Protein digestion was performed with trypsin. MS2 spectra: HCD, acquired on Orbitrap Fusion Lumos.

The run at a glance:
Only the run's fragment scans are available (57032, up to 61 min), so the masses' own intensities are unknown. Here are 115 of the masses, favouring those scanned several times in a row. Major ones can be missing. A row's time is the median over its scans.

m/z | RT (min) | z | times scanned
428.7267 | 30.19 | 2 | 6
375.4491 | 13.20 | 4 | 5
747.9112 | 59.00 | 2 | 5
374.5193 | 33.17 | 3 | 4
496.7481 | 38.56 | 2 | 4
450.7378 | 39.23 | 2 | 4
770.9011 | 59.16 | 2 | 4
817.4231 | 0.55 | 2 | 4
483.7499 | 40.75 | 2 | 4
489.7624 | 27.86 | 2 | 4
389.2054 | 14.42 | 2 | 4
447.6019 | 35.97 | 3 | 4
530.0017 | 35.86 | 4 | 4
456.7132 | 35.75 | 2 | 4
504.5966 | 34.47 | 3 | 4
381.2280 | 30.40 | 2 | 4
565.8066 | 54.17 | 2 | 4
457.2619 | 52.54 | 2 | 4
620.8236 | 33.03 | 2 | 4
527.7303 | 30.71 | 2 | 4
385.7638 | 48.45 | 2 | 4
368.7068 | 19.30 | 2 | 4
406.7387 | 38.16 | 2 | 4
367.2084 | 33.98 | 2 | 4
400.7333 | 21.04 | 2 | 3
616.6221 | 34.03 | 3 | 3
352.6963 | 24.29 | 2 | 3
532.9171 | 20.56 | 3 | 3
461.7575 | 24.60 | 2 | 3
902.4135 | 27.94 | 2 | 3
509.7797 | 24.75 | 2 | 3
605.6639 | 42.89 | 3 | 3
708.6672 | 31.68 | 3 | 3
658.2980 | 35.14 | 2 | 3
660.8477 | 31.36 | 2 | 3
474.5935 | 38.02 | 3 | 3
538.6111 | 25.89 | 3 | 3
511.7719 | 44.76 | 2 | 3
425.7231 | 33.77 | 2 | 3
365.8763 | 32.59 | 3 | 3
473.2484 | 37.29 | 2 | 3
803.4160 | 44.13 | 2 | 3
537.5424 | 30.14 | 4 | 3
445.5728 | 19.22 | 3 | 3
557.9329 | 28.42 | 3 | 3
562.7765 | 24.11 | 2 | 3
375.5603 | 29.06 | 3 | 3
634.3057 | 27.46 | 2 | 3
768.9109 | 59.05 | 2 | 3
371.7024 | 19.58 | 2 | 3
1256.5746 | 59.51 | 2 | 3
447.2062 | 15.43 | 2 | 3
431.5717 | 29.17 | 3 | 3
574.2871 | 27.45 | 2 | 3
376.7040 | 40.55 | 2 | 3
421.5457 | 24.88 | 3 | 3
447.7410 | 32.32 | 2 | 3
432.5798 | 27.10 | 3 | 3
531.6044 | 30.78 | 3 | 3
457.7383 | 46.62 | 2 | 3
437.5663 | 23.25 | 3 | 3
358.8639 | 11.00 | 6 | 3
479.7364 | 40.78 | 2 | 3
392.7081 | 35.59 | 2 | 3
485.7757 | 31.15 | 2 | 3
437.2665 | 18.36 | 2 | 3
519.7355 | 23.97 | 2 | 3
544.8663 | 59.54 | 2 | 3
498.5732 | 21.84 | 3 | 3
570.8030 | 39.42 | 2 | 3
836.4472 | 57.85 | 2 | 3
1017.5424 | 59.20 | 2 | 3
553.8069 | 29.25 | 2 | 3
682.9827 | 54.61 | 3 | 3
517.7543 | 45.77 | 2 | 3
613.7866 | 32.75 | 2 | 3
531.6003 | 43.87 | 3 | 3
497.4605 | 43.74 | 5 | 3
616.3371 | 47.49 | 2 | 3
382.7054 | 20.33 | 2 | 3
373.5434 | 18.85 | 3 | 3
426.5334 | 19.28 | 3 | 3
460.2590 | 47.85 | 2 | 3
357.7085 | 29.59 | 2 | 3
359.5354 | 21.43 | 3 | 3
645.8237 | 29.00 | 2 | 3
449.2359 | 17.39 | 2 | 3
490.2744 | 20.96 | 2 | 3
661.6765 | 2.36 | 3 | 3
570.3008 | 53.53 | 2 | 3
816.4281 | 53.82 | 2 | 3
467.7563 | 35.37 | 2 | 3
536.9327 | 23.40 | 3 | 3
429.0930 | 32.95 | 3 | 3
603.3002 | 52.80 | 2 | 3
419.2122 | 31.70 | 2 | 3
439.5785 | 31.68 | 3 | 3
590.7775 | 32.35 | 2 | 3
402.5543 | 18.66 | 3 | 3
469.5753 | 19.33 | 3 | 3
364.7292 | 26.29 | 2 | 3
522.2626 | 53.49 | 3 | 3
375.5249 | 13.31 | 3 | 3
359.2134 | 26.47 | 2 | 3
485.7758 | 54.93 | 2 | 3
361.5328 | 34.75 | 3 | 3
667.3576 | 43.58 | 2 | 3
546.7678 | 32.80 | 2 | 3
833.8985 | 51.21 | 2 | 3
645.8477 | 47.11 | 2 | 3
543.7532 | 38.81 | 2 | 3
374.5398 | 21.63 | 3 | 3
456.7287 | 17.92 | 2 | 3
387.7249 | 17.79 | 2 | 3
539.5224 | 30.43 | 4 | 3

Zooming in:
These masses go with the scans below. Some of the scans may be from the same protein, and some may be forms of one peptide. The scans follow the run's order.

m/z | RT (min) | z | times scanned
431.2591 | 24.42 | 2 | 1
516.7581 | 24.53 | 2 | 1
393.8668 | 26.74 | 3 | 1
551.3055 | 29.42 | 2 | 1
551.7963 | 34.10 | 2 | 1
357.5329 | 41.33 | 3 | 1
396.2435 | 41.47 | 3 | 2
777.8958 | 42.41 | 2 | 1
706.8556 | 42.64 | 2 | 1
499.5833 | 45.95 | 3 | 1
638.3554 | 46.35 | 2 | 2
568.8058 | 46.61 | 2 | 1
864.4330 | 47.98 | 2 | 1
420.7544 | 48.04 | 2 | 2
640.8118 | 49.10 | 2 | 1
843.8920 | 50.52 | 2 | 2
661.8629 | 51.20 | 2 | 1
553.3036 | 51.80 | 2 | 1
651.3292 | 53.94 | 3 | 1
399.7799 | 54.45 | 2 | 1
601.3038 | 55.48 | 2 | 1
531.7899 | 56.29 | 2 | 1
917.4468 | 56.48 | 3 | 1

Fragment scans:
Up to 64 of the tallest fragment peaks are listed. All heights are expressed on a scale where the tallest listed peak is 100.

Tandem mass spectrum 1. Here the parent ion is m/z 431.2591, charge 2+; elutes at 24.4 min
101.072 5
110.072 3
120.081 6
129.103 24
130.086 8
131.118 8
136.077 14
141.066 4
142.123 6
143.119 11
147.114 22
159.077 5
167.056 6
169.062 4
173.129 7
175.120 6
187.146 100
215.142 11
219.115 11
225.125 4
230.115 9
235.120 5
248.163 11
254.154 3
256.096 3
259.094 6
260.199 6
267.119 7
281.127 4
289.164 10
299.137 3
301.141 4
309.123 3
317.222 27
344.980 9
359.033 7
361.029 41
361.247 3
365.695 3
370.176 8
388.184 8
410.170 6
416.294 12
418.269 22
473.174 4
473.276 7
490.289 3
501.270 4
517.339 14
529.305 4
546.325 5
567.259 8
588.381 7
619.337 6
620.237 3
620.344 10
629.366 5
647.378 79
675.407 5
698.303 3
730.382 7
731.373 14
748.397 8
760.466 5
Interpretation: TITQTGIK 99%
Fragment annotation:
m/z 101.072: imm. Q
m/z 129.103: y1-H2O
m/z 130.086: y1-NH3
m/z 141.066: int(TG-H2O)
m/z 147.114: y1
m/z 159.077: int(TG)
m/z 187.146: a2
m/z 215.142: b2
m/z 230.115: int(TQ)
m/z 260.199: y2
m/z 317.222: y3
m/z 388.184: int(TQTG)
m/z 418.269: y4
m/z 529.305: y5-NH3
m/z 546.325: y5
m/z 629.366: y6-H2O
m/z 647.378: y6
m/z 760.466: y7

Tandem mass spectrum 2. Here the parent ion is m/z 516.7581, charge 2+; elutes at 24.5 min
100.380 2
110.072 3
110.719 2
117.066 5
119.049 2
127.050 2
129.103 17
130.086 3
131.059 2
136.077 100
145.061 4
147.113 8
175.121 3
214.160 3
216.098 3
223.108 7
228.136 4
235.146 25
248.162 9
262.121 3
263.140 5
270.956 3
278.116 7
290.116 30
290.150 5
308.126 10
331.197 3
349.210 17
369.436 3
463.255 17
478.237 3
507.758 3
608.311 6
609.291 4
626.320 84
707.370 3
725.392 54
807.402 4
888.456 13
Interpretation: GSYVYNTTK 99%
Fragment annotation:
m/z 117.066: a2
m/z 127.050: b2-H2O
m/z 129.103: y1-H2O
m/z 130.086: y1-NH3
m/z 136.077: imm. Y
m/z 145.061: b2
m/z 147.113: y1
m/z 216.098: int(NT)
m/z 235.146: int(YV-CO)
m/z 248.162: y2
m/z 263.140: int(YV)
m/z 278.116: int(YN)
m/z 290.116: b3-H2O
m/z 308.126: b3
m/z 331.197: y3-H2O
m/z 349.210: y3
m/z 463.255: y4
m/z 507.758: precursor-H2O(2+)
m/z 608.311: y5-H2O
m/z 609.291: y5-NH3
m/z 626.320: y5
m/z 707.370: y6-H2O
m/z 725.392: y6
m/z 888.456: y7

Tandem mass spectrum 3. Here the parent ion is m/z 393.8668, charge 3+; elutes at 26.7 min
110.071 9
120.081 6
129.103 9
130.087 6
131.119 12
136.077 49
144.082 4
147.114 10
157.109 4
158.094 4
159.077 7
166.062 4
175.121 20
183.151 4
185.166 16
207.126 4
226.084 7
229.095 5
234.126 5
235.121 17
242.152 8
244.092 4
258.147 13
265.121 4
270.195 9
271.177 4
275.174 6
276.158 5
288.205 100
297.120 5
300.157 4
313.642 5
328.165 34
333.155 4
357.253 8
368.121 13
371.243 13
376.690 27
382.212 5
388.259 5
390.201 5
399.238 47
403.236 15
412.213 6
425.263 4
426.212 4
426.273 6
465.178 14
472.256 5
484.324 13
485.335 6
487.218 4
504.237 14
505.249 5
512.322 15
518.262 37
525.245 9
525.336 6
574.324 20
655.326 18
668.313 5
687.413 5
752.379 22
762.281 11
Interpretation: LQDAPHN[Deamidated]DLR 99%
Fragment annotation:
m/z 110.071: imm. H
m/z 157.109: y1-H2O
m/z 158.094: y1-NH3
m/z 175.121: y1
m/z 207.126: int(PH-CO)
m/z 235.121: int(PH)
m/z 242.152: b2
m/z 270.195: y2-H2O
m/z 271.177: y2-NH3
m/z 288.205: y2
m/z 328.165: y5(2+)
m/z 368.121: int(HN[Deamidated]D)
m/z 376.690: y6(2+)
m/z 403.236: y3
m/z 412.213: y7(2+)
m/z 465.178: int(PHN[Deamidated]D)
m/z 518.262: y4
m/z 525.245: y9-NH3(2+)
m/z 655.326: y5
m/z 752.379: y6

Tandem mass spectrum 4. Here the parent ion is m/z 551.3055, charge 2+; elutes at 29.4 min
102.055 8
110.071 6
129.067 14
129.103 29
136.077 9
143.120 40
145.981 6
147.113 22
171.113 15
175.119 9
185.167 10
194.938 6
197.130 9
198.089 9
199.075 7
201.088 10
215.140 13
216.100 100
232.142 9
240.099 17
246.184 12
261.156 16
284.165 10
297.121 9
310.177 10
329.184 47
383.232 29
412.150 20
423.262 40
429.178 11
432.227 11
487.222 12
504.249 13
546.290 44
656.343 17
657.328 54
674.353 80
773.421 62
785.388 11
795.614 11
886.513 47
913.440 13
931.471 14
Interpretation: TNLVQGQDVK 99%
Fragment annotation:
m/z 129.103: y1-H2O
m/z 147.113: y1
m/z 198.089: b2-H2O
m/z 199.075: b2-NH3
m/z 216.100: b2
m/z 246.184: y2
m/z 329.184: b3
m/z 429.178: int(QGQD)
m/z 546.290: y5
m/z 656.343: y6-H2O
m/z 657.328: y6-NH3
m/z 674.353: y6
m/z 773.421: y7
m/z 886.513: y8

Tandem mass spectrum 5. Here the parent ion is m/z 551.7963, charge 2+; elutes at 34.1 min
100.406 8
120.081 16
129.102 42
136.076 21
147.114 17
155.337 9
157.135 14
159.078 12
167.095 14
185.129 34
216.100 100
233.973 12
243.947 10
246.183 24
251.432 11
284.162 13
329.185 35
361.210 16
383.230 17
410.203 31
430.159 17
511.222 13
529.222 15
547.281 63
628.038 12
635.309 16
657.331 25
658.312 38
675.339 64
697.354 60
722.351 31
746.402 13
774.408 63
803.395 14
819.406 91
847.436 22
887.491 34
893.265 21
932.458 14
Compared with scan 4, the neutral mass is about 0.98 Da heavier. Recurring here: that scan's b2, b3, y1 and y2. Shifted by that mass: that scan's y5 to 547.281, y6 to 675.339, y7 to 774.408, y8 to 887.491.
Interpretation: TNLVQGQ[Deamidated]DVK 95%
Fragment annotation:
m/z 129.102: y1-H2O
m/z 147.114: y1
m/z 216.100: b2
m/z 246.183: y2
m/z 329.185: b3
m/z 361.210: y3
m/z 430.159: int(QGQ[Deamidated]D)
m/z 547.281: y5
m/z 657.331: y6-H2O
m/z 658.312: y6-NH3
m/z 675.339: y6
m/z 774.408: y7
m/z 887.491: y8

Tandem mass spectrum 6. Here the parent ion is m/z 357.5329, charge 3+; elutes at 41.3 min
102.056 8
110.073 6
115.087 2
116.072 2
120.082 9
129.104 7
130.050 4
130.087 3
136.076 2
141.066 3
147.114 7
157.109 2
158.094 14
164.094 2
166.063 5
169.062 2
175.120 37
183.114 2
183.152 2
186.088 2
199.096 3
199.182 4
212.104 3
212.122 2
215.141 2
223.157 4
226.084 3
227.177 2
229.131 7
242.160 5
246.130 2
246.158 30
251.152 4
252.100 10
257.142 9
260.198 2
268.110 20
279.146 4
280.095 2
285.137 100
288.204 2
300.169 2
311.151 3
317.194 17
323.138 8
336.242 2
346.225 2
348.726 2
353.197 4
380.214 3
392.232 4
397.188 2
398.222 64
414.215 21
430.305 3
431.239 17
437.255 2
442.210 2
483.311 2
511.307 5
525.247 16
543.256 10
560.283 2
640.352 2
Interpretation: FHILENAAR 99%
Fragment annotation:
m/z 102.056: imm. E
m/z 110.073: imm. H
m/z 120.082: imm. F
m/z 157.109: y1-H2O
m/z 158.094: y1-NH3
m/z 175.120: y1
m/z 186.088: int(NA)
m/z 199.182: int(IL-CO)
m/z 223.157: int(HI-CO)
m/z 227.177: int(IL)
m/z 229.131: y2-NH3
m/z 246.158: y2
m/z 251.152: int(HI)
m/z 257.142: a2
m/z 285.137: b2
m/z 300.169: y3-NH3
m/z 317.194: y3
m/z 380.214: b3-H2O
m/z 398.222: b3
m/z 414.215: y4-NH3
m/z 431.239: y4
m/z 483.311: a4
m/z 511.307: b4
m/z 543.256: y5-NH3
m/z 560.283: y5
m/z 640.352: b5

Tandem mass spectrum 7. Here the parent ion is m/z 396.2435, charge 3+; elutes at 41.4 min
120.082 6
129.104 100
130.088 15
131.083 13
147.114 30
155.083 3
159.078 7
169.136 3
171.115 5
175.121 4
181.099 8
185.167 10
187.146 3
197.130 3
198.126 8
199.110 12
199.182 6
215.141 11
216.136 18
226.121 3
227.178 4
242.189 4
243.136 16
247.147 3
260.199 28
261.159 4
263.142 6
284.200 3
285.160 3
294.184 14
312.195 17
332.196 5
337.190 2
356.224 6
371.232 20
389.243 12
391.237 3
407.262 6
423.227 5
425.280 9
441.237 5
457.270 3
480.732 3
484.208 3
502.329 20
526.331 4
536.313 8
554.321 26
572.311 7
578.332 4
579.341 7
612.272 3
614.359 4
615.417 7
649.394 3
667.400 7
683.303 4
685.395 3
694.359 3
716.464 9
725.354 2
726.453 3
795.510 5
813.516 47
Interpretation: ASSKPTIIEIK 99%
Fragment annotation:
m/z 129.104: y1-H2O
m/z 130.088: y1-NH3
m/z 131.083: a2
m/z 147.114: y1
m/z 159.078: b2
m/z 242.189: y2-H2O
m/z 260.199: y2
m/z 294.184: int(PTI-H2O)
m/z 312.195: int(PTI)
m/z 356.224: int(IIE)
m/z 371.232: y3-H2O
m/z 389.243: y3
m/z 407.262: y7(2+)
m/z 425.280: int(PTII)
m/z 457.270: int(TIIE)
m/z 502.329: y4
m/z 554.321: int(PTIIE)
m/z 572.311: b6
m/z 615.417: y5
m/z 685.395: b7
m/z 716.464: y6
m/z 795.510: y7-H2O
m/z 813.516: y7

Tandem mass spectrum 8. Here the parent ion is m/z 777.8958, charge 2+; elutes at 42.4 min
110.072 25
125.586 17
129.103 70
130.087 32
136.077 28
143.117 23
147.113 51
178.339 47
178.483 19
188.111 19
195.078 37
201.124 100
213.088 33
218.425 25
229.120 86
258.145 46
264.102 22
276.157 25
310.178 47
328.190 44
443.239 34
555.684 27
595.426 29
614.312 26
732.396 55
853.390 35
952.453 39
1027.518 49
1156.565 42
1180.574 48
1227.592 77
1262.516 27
Interpretation: EVVAEGHTIEDVEK 90%
Fragment annotation:
m/z 110.072: imm. H
m/z 129.103: y1-H2O
m/z 130.087: y1-NH3
m/z 147.113: y1
m/z 201.124: a2
m/z 229.120: b2
m/z 258.145: y2-H2O
m/z 276.157: y2
m/z 310.178: b3-H2O
m/z 328.190: b3
m/z 1027.518: y9
m/z 1156.565: y10
m/z 1180.574: b11
m/z 1227.592: y11

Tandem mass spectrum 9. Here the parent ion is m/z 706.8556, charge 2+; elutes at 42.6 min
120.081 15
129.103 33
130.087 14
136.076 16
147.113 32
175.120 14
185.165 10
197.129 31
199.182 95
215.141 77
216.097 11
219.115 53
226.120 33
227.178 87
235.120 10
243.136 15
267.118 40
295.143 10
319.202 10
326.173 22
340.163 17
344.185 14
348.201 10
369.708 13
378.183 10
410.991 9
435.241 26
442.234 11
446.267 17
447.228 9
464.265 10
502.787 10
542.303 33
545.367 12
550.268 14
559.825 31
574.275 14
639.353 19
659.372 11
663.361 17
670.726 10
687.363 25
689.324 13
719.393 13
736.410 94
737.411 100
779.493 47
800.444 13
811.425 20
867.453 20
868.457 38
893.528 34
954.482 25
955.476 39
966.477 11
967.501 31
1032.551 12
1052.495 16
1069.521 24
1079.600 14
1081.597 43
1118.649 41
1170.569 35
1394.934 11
Interpretation: EITNSGFLDC[Carbamidomethyl]KK at M+1 65% / EITN[Deamidated]SGFLDC[Carbamidomethyl]KK 30%
Fragment annotation (top candidate):
m/z 120.081: imm. F
m/z 129.103: y1-H2O
m/z 130.087: y1-NH3
m/z 147.113: y1
m/z 215.141: a2
m/z 243.136: b2
m/z 326.173: b3-H2O
m/z 344.185: b3
m/z 435.241: y3
m/z 550.268: y4
m/z 663.361: y5
m/z 867.453: y7
m/z 868.457: y7+i
m/z 954.482: y8

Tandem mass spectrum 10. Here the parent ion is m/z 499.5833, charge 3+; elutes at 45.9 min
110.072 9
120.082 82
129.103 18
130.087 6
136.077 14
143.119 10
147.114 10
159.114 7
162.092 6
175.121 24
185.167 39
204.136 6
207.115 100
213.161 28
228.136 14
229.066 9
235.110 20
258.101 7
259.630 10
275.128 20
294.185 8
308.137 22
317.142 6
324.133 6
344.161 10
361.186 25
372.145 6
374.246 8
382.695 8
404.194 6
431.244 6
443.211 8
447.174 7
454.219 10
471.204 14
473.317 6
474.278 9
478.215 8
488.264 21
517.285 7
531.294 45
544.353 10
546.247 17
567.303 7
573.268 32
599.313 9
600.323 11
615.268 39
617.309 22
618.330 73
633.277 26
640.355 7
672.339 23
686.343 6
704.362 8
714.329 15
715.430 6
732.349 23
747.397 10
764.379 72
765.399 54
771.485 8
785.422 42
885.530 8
Interpretation: HHDGVSVFSGIGER 99%
Fragment annotation:
m/z 110.072: imm. H
m/z 120.082: imm. F
m/z 175.121: y1
m/z 207.115: int(FS-CO)
m/z 228.136: int(GIG)
m/z 235.110: int(FS)
m/z 275.128: b2
m/z 308.137: b6-H2O(2+)
m/z 317.142: b6(2+)
m/z 344.161: y3-NH3
m/z 361.186: y3
m/z 372.145: b3-H2O
m/z 447.174: b4
m/z 531.294: y5
m/z 546.247: b5
m/z 615.268: b6-H2O
m/z 618.330: y6
m/z 633.277: b6
m/z 732.349: b7
m/z 765.399: y7

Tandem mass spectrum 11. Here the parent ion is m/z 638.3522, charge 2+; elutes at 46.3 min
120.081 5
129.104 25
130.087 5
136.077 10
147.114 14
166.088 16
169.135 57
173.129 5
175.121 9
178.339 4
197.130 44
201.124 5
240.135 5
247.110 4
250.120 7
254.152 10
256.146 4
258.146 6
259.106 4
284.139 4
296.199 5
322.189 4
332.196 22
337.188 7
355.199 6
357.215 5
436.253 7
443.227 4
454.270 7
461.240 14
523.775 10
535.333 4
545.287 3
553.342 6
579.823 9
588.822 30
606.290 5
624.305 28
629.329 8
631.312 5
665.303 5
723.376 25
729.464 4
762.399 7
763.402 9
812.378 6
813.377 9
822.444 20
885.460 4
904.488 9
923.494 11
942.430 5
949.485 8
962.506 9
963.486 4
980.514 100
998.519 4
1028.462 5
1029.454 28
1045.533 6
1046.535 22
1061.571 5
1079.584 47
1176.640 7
Interpretation: VPVGTVVYEGQK 90%
Fragment annotation:
m/z 129.104: y1-H2O
m/z 130.087: y1-NH3
m/z 136.077: imm. Y
m/z 147.114: y1
m/z 169.135: a2
m/z 173.129: int(TV-CO)
m/z 197.130: b2
m/z 201.124: int(TV)
m/z 254.152: int(PVG)
m/z 258.146: y2-NH3
m/z 296.199: b3
m/z 332.196: y3
m/z 355.199: int(PVGT)
m/z 357.215: int(VGTV)
m/z 443.227: y4-H2O
m/z 454.270: b5
m/z 461.240: y4
m/z 535.333: b6-H2O
m/z 553.342: b6
m/z 579.823: y11-H2O(2+)
m/z 588.822: y11(2+)
m/z 606.290: y5-H2O
m/z 624.305: y5
m/z 723.376: y6
m/z 822.444: y7
m/z 923.494: y8
m/z 962.506: y9-H2O
m/z 963.486: y9-NH3
m/z 980.514: y9
m/z 1061.571: y10-H2O
m/z 1079.584: y10
m/z 1176.640: y11

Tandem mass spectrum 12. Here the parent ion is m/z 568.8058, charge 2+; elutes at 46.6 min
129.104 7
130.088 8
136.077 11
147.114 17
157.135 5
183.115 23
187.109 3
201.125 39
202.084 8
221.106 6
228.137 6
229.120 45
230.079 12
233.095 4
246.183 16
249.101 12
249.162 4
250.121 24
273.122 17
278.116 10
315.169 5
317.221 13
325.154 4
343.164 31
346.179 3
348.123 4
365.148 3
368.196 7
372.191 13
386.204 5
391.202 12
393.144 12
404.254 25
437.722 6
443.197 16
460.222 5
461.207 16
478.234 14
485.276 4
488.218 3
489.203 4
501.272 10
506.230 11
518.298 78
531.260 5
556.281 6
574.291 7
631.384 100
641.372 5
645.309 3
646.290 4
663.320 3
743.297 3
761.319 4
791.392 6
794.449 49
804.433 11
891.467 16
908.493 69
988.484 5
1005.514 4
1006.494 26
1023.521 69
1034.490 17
Interpretation: LDNYINSAVK 99%
Fragment annotation:
m/z 129.104: y1-H2O
m/z 130.088: y1-NH3
m/z 136.077: imm. Y
m/z 147.114: y1
m/z 201.125: a2
m/z 202.084: int(NS)
m/z 228.137: int(IN)
m/z 229.120: b2
m/z 230.079: int(DN)
m/z 246.183: y2
m/z 250.121: int(NY-CO)
m/z 273.122: int(NSA)
m/z 278.116: int(NY)
m/z 315.169: a3
m/z 317.221: y3
m/z 325.154: b3-H2O
m/z 343.164: b3
m/z 372.191: int(NSAV)
m/z 391.202: int(NYI)
m/z 393.144: int(DNY)
m/z 404.254: y4
m/z 478.234: a4
m/z 488.218: b4-H2O
m/z 489.203: b4-NH3
m/z 501.272: y5-NH3
m/z 506.230: b4
m/z 518.298: y5
m/z 631.384: y6
m/z 794.449: y7
m/z 891.467: y8-NH3
m/z 908.493: y8
m/z 1005.514: y9-H2O
m/z 1006.494: y9-NH3
m/z 1023.521: y9

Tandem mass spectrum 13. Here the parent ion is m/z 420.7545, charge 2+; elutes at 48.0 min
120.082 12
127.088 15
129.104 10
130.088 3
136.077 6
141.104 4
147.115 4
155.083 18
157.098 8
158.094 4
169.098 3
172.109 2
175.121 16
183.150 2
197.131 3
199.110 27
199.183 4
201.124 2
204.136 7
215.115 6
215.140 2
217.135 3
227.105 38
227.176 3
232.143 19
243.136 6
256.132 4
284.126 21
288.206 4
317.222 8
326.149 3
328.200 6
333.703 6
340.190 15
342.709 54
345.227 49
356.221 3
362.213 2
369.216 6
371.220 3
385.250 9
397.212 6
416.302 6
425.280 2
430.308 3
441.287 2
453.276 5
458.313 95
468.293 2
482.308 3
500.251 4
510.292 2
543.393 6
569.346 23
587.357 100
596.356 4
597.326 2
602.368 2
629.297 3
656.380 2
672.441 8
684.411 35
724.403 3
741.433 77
Interpretation: VGPEILGR 99%
Fragment annotation:
m/z 127.088: int(GP-CO)
m/z 129.104: a2
m/z 155.083: int(GP)
m/z 157.098: b2
m/z 158.094: y1-NH3
m/z 175.121: y1
m/z 199.110: int(PE-CO)
m/z 199.183: int(IL-CO)
m/z 215.115: y2-NH3
m/z 215.140: int(EI-CO)
m/z 227.105: int(PE)
m/z 227.176: int(IL)
m/z 232.143: y2
m/z 243.136: int(EI)
m/z 284.126: int(GPE)
m/z 328.200: y3-NH3
m/z 333.703: y6-H2O(2+)
m/z 340.190: int(PEI)
m/z 342.709: y6(2+)
m/z 345.227: y3
m/z 356.221: int(EIL)
m/z 362.213: y7-H2O(2+)
m/z 371.220: y7(2+)
m/z 397.212: int(GPEI)
m/z 441.287: y4-NH3
m/z 453.276: int(PEIL)
m/z 458.313: y4
m/z 569.346: y5-H2O
m/z 587.357: y5
m/z 684.411: y6
m/z 724.403: y7-NH3
m/z 741.433: y7

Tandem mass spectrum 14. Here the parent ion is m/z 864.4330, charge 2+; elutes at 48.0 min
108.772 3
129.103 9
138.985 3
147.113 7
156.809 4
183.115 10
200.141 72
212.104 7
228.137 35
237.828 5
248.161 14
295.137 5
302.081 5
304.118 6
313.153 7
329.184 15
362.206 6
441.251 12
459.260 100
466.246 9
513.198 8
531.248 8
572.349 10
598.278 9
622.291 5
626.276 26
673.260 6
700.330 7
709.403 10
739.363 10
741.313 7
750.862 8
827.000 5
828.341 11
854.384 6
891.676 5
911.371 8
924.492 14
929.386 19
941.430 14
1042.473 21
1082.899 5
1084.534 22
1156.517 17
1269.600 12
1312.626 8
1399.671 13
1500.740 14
Interpretation: NITSDLC[Carbamidomethyl]GGTHIPNTK 99%
Fragment annotation:
m/z 129.103: y1-H2O
m/z 147.113: y1
m/z 200.141: a2
m/z 212.104: int(PN)
m/z 228.137: b2
m/z 248.161: y2
m/z 304.118: int(TSD)
m/z 313.153: int(PNT)
m/z 329.184: b3
m/z 362.206: y3
m/z 441.251: y4-H2O
m/z 459.260: y4
m/z 531.248: b5
m/z 572.349: y5
m/z 700.330: y13(2+)
m/z 709.403: y6
m/z 750.862: y14(2+)
m/z 924.492: y9
m/z 1084.534: y10
m/z 1156.517: b11
m/z 1269.600: b12
m/z 1312.626: y12
m/z 1399.671: y13
m/z 1500.740: y14

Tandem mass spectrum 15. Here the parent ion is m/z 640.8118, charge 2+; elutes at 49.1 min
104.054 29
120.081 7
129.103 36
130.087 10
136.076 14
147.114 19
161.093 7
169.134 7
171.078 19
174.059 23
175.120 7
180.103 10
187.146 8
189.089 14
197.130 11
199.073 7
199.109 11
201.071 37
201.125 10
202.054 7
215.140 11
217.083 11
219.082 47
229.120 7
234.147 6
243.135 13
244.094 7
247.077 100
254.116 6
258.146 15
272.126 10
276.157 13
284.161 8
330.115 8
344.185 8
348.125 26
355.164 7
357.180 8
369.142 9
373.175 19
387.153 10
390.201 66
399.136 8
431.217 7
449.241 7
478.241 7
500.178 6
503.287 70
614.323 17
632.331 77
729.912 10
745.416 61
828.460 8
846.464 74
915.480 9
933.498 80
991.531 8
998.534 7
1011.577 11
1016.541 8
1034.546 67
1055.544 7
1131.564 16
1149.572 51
Interpretation: MDTSTLELNEK 99%
Fragment annotation:
m/z 104.054: imm. M
m/z 129.103: y1-H2O
m/z 130.087: y1-NH3
m/z 147.114: y1
m/z 161.093: int(TS-CO)
m/z 171.078: int(TS-H2O)
m/z 187.146: int(TL-CO)
m/z 189.089: int(TS)
m/z 197.130: int(TL-H2O)
m/z 199.073: int(DT-H2O)
m/z 215.140: int(TL)
m/z 217.083: int(DT)
m/z 219.082: a2
m/z 243.135: int(LE)
m/z 244.094: int(NE)
m/z 247.077: b2
m/z 258.146: y2-H2O
m/z 276.157: y2
m/z 330.115: b3-H2O
m/z 344.185: int(TLE)
m/z 348.125: b3
m/z 357.180: int(ELN)
m/z 373.175: y3-NH3
m/z 390.201: y3
m/z 431.217: int(STLE)
m/z 503.287: y4
m/z 614.323: y5-H2O
m/z 632.331: y5
m/z 745.416: y6
m/z 828.460: y7-H2O
m/z 846.464: y7
m/z 915.480: y8-H2O
m/z 933.498: y8
m/z 1016.541: y9-H2O
m/z 1034.546: y9
m/z 1131.564: y10-H2O
m/z 1149.572: y10

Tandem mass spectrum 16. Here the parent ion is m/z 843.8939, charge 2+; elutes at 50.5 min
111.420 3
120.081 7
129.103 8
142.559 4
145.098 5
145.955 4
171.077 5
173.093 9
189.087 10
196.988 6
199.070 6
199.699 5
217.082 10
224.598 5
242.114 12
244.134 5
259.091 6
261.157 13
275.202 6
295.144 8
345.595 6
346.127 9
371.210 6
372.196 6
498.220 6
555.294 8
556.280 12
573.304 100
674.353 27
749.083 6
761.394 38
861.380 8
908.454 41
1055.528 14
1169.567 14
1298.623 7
Interpretation: ATSEENFFSTPSQNK 99%
Fragment annotation:
m/z 120.081: imm. F
m/z 129.103: y1-H2O
m/z 145.098: a2
m/z 171.077: int(TS-H2O)
m/z 173.093: b2
m/z 189.087: int(TS)
m/z 217.082: int(SE)
m/z 242.114: b3-H2O
m/z 244.134: y2-NH3
m/z 261.157: y2
m/z 295.144: int(FF)
m/z 346.127: int(SEE)
m/z 372.196: y3-NH3
m/z 555.294: y5-H2O
m/z 556.280: y5-NH3
m/z 573.304: y5
m/z 674.353: y6
m/z 761.394: y7
m/z 908.454: y8
m/z 1055.528: y9
m/z 1169.567: y10
m/z 1298.623: y11

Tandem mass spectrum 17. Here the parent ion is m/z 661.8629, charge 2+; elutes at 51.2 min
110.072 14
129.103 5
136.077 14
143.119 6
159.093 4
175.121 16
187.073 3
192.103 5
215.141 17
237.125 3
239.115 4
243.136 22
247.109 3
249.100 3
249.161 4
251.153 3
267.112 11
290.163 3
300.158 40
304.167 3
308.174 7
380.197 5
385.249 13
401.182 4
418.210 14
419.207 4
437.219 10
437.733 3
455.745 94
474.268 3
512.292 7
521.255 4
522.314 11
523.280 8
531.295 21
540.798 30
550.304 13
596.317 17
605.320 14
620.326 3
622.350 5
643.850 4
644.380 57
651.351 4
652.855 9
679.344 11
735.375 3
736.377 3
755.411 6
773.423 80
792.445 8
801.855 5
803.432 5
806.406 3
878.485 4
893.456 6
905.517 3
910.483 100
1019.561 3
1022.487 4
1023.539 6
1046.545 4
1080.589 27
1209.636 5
Interpretation: LEGIHELINER 99%
Fragment annotation:
m/z 110.072: imm. H
m/z 175.121: y1
m/z 187.073: int(EG)
m/z 215.141: a2
m/z 239.115: int(HE-CO)
m/z 243.136: b2
m/z 249.100: int(HE-H2O)
m/z 251.153: int(IH)
m/z 267.112: int(HE)
m/z 300.158: b3
m/z 304.167: y2
m/z 308.174: int(GIH)
m/z 380.197: int(IHE)
m/z 401.182: y3-NH3
m/z 418.210: y3
m/z 437.219: int(EGIH)
m/z 455.745: y7(2+)
m/z 512.292: y8(2+)
m/z 531.295: y4
m/z 540.798: y9(2+)
m/z 550.304: b5
m/z 596.317: y10-H2O(2+)
m/z 605.320: y10(2+)
m/z 644.380: y5
m/z 651.351: a6
m/z 652.855: precursor-H2O(2+)
m/z 679.344: b6
m/z 755.411: y6-H2O
m/z 773.423: y6
m/z 893.456: y7-NH3
m/z 905.517: b8
m/z 910.483: y7
m/z 1019.561: b9
m/z 1080.589: y9
m/z 1209.636: y10

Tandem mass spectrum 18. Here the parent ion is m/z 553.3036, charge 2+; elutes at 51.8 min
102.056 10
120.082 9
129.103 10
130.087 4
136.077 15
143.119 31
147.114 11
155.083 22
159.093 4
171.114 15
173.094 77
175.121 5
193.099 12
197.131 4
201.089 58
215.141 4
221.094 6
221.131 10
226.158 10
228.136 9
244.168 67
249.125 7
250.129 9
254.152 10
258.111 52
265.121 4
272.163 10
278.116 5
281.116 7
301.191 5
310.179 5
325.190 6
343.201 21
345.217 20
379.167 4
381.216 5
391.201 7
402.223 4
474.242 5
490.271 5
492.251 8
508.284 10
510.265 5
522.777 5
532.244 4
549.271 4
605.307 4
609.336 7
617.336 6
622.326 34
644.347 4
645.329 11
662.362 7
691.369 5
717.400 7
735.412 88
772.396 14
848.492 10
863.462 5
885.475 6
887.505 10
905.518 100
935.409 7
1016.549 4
Interpretation: AEGILNYTPK 99%
Fragment annotation:
m/z 102.056: imm. E
m/z 129.103: y1-H2O
m/z 130.087: y1-NH3
m/z 136.077: imm. Y
m/z 143.119: int(GI-CO)
m/z 147.114: y1
m/z 171.114: int(GI)
m/z 173.094: a2
m/z 201.089: b2
m/z 226.158: y2-H2O
m/z 228.136: int(LN)
m/z 244.168: y2
m/z 258.111: b3
m/z 265.121: int(YT)
m/z 278.116: int(NY)
m/z 345.217: y3
m/z 379.167: int(NYT)
m/z 391.201: int(LNY)
m/z 490.271: y4-H2O
m/z 492.251: int(LNYT)
m/z 508.284: y4
m/z 622.326: y5
m/z 717.400: y6-H2O
m/z 735.412: y6
m/z 848.492: y7
m/z 887.505: y8-H2O
m/z 905.518: y8
m/z 1016.549: y9-H2O

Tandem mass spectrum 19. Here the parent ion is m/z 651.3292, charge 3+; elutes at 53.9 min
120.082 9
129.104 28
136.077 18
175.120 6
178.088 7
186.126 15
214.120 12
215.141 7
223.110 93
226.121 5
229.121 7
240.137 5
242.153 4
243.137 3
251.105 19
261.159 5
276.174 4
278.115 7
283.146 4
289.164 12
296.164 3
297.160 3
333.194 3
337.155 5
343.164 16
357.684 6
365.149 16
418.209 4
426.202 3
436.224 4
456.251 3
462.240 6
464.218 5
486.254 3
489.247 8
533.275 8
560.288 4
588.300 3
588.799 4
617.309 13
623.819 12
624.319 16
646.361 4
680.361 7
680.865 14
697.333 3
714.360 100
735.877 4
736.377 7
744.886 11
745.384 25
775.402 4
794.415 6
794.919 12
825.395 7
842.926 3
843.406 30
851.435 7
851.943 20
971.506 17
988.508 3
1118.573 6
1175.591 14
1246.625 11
Interpretation: SYNVEIAGFKEPGAAENR 99%
Fragment annotation:
m/z 120.082: imm. F
m/z 136.077: imm. Y
m/z 175.120: y1
m/z 186.126: int(NV-CO)
m/z 214.120: int(NV)
m/z 215.141: int(EI-CO)
m/z 223.110: a2
m/z 226.121: int(PGA)
m/z 229.121: int(VE)
m/z 242.153: int(IAG)
m/z 243.137: int(EI)
m/z 251.105: b2
m/z 276.174: int(FK)
m/z 278.115: int(YN)
m/z 289.164: y2
m/z 297.160: int(PGAA)
m/z 333.194: int(GFK)
m/z 337.155: a3
m/z 343.164: int(NVE)
m/z 357.684: y7(2+)
m/z 365.149: b3
m/z 418.209: y3
m/z 426.202: int(PGAAE)
m/z 436.224: a4
m/z 456.251: int(NVEI)
m/z 462.240: int(GFKE)
m/z 464.218: b4
m/z 486.254: y9(2+)
m/z 489.247: y4
m/z 560.288: y5
m/z 588.300: y11(2+)
m/z 588.799: y11(2+)+i
m/z 617.309: y6
m/z 623.819: y12(2+)
m/z 624.319: y12(2+)+i
m/z 680.361: y13(2+)
m/z 697.333: y7-NH3
m/z 714.360: y7
m/z 735.877: y14-H2O(2+)
m/z 736.377: y14-NH3(2+)
m/z 744.886: y14(2+)
m/z 794.415: y15(2+)
m/z 825.395: y8-H2O
m/z 842.926: y16-NH3(2+)
m/z 843.406: y8
m/z 851.435: y16(2+)
m/z 971.506: y9
m/z 1118.573: y10
m/z 1175.591: y11
m/z 1246.625: y12

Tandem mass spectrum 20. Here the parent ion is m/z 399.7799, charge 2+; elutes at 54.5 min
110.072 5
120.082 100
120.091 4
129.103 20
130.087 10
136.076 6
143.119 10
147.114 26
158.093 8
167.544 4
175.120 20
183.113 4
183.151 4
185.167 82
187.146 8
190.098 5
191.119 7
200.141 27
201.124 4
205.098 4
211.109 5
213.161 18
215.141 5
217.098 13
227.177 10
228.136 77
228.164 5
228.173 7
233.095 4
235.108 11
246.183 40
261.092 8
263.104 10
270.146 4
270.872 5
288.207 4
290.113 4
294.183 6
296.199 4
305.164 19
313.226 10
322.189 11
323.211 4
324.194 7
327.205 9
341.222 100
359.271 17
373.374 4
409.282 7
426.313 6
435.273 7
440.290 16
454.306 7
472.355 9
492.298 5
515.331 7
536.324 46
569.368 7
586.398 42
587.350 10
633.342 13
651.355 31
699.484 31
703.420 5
Interpretation: VLNLIVK 99%
Fragment annotation:
m/z 129.103: y1-H2O
m/z 130.087: y1-NH3
m/z 147.114: y1
m/z 185.167: a2
m/z 213.161: b2
m/z 228.164: y4-NH3(2+)
m/z 228.173: y2-H2O
m/z 246.183: y2
m/z 327.205: b3
m/z 341.222: int(LNL)
m/z 359.271: y3
m/z 440.290: b4
m/z 454.306: int(LNLI)
m/z 472.355: y4
m/z 569.368: y5-NH3
m/z 586.398: y5
m/z 699.484: y6

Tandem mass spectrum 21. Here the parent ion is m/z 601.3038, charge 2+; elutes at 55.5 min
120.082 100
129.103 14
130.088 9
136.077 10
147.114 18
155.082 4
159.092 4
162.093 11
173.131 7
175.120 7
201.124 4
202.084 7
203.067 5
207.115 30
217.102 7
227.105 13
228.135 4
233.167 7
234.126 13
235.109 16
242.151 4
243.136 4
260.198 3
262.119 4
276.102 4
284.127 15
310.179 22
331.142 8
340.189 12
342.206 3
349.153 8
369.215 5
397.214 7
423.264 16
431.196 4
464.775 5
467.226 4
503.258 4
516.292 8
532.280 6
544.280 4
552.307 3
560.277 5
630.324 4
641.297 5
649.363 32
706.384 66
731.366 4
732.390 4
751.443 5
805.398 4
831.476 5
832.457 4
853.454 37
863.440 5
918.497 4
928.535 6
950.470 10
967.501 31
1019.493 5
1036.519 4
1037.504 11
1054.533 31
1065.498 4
Interpretation: FSNFGPELYK 99%
Fragment annotation:
m/z 120.082: imm. F
m/z 129.103: y1-H2O
m/z 130.088: y1-NH3
m/z 136.077: imm. Y
m/z 147.114: y1
m/z 155.082: int(GP)
m/z 202.084: int(SN)
m/z 207.115: a2
m/z 217.102: b2-H2O
m/z 227.105: int(PE)
m/z 234.126: int(NF-CO)
m/z 235.109: b2
m/z 243.136: int(EL)
m/z 262.119: int(NF)
m/z 284.127: int(GPE)
m/z 310.179: y2
m/z 331.142: b3-H2O
m/z 340.189: int(PEL)
m/z 349.153: b3
m/z 397.214: int(GPEL)
m/z 423.264: y3
m/z 431.196: int(FGPE)
m/z 503.258: int(PELY)
m/z 552.307: y4
m/z 649.363: y5
m/z 706.384: y6
m/z 853.454: y7
m/z 950.470: y8-NH3
m/z 967.501: y8
m/z 1036.519: y9-H2O
m/z 1037.504: y9-NH3
m/z 1054.533: y9

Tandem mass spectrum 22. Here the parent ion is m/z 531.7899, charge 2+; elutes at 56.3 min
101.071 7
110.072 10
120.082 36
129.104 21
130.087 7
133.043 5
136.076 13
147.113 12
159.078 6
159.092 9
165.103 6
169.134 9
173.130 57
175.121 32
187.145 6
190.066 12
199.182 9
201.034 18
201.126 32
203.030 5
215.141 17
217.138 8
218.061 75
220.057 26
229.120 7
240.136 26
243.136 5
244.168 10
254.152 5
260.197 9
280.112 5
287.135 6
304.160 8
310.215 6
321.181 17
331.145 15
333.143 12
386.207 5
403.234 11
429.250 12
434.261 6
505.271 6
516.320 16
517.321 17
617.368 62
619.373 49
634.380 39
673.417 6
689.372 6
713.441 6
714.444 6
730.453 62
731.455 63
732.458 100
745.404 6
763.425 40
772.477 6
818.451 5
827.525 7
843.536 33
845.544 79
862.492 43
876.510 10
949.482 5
Interpretation: ADLESLISSK 90%
Fragment annotation:
m/z 129.104: y1-H2O
m/z 130.087: y1-NH3
m/z 147.113: y1
m/z 159.078: a2
m/z 321.181: y3
m/z 434.261: y4
m/z 634.380: y6
m/z 763.425: y7
m/z 876.510: y8

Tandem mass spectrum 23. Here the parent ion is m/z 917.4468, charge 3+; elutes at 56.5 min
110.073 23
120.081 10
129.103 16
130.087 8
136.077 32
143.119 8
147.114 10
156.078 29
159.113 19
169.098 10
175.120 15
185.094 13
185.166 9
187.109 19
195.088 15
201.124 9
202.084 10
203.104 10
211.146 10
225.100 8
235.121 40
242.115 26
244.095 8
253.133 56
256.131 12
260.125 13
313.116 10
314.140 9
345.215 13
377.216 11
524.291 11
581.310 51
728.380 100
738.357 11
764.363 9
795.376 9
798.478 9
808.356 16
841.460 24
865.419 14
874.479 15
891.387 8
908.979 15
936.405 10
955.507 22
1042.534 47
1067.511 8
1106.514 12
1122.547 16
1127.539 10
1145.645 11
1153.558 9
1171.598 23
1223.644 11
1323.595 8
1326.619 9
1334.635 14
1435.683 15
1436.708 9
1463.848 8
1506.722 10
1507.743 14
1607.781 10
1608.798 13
Interpretation: VSSTDQSLTSHTATYESNIFGFTTR 99%
Fragment annotation:
m/z 110.073: imm. H
m/z 120.081: imm. F
m/z 136.077: imm. Y
m/z 159.113: a2
m/z 169.098: b2-H2O
m/z 175.120: y1
m/z 185.094: int(TT-H2O)
m/z 187.109: b2
m/z 201.124: int(SL)
m/z 202.084: int(SN)
m/z 203.104: int(TT)
m/z 225.100: int(SH)
m/z 244.095: int(DQ)
m/z 256.131: b3-H2O
m/z 377.216: y3
m/z 524.291: y4
m/z 581.310: y5
m/z 728.380: y6
m/z 795.376: y14-H2O(2+)
m/z 841.460: y7
m/z 955.507: y8
m/z 1042.534: y9
m/z 1122.547: y20-NH3(2+)
m/z 1153.558: y10-H2O
m/z 1171.598: y10
m/z 1334.635: y11
m/z 1435.683: y12
m/z 1506.722: y13
m/z 1607.781: y14
m/z 1608.798: y14+i

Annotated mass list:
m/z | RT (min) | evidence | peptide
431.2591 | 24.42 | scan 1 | TITQTGIK
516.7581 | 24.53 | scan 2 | GSYVYNTTK
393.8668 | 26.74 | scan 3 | LQDAPHN[Deamidated]DLR
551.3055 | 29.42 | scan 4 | TNLVQGQDVK
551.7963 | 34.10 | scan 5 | TNLVQGQ[Deamidated]DVK
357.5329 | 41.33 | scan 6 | FHILENAAR
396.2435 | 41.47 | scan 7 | ASSKPTIIEIK
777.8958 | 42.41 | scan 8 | EVVAEGHTIEDVEK
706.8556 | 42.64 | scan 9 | EITNSGFLDC[Carbamidomethyl]KK at M+1 (uncertain)
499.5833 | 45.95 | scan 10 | HHDGVSVFSGIGER
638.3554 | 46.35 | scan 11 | VPVGTVVYEGQK
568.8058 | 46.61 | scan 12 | LDNYINSAVK
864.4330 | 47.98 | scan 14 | NITSDLC[Carbamidomethyl]GGTHIPNTK
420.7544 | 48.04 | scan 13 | VGPEILGR
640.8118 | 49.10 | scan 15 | MDTSTLELNEK
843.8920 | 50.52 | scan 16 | ATSEENFFSTPSQNK
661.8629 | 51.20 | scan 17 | LEGIHELINER
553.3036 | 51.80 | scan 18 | AEGILNYTPK
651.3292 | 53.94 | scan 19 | SYNVEIAGFKEPGAAENR
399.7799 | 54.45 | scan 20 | VLNLIVK
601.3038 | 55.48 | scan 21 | FSNFGPELYK
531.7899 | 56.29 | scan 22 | ADLESLISSK
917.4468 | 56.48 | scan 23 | VSSTDQSLTSHTATYESNIFGFTTR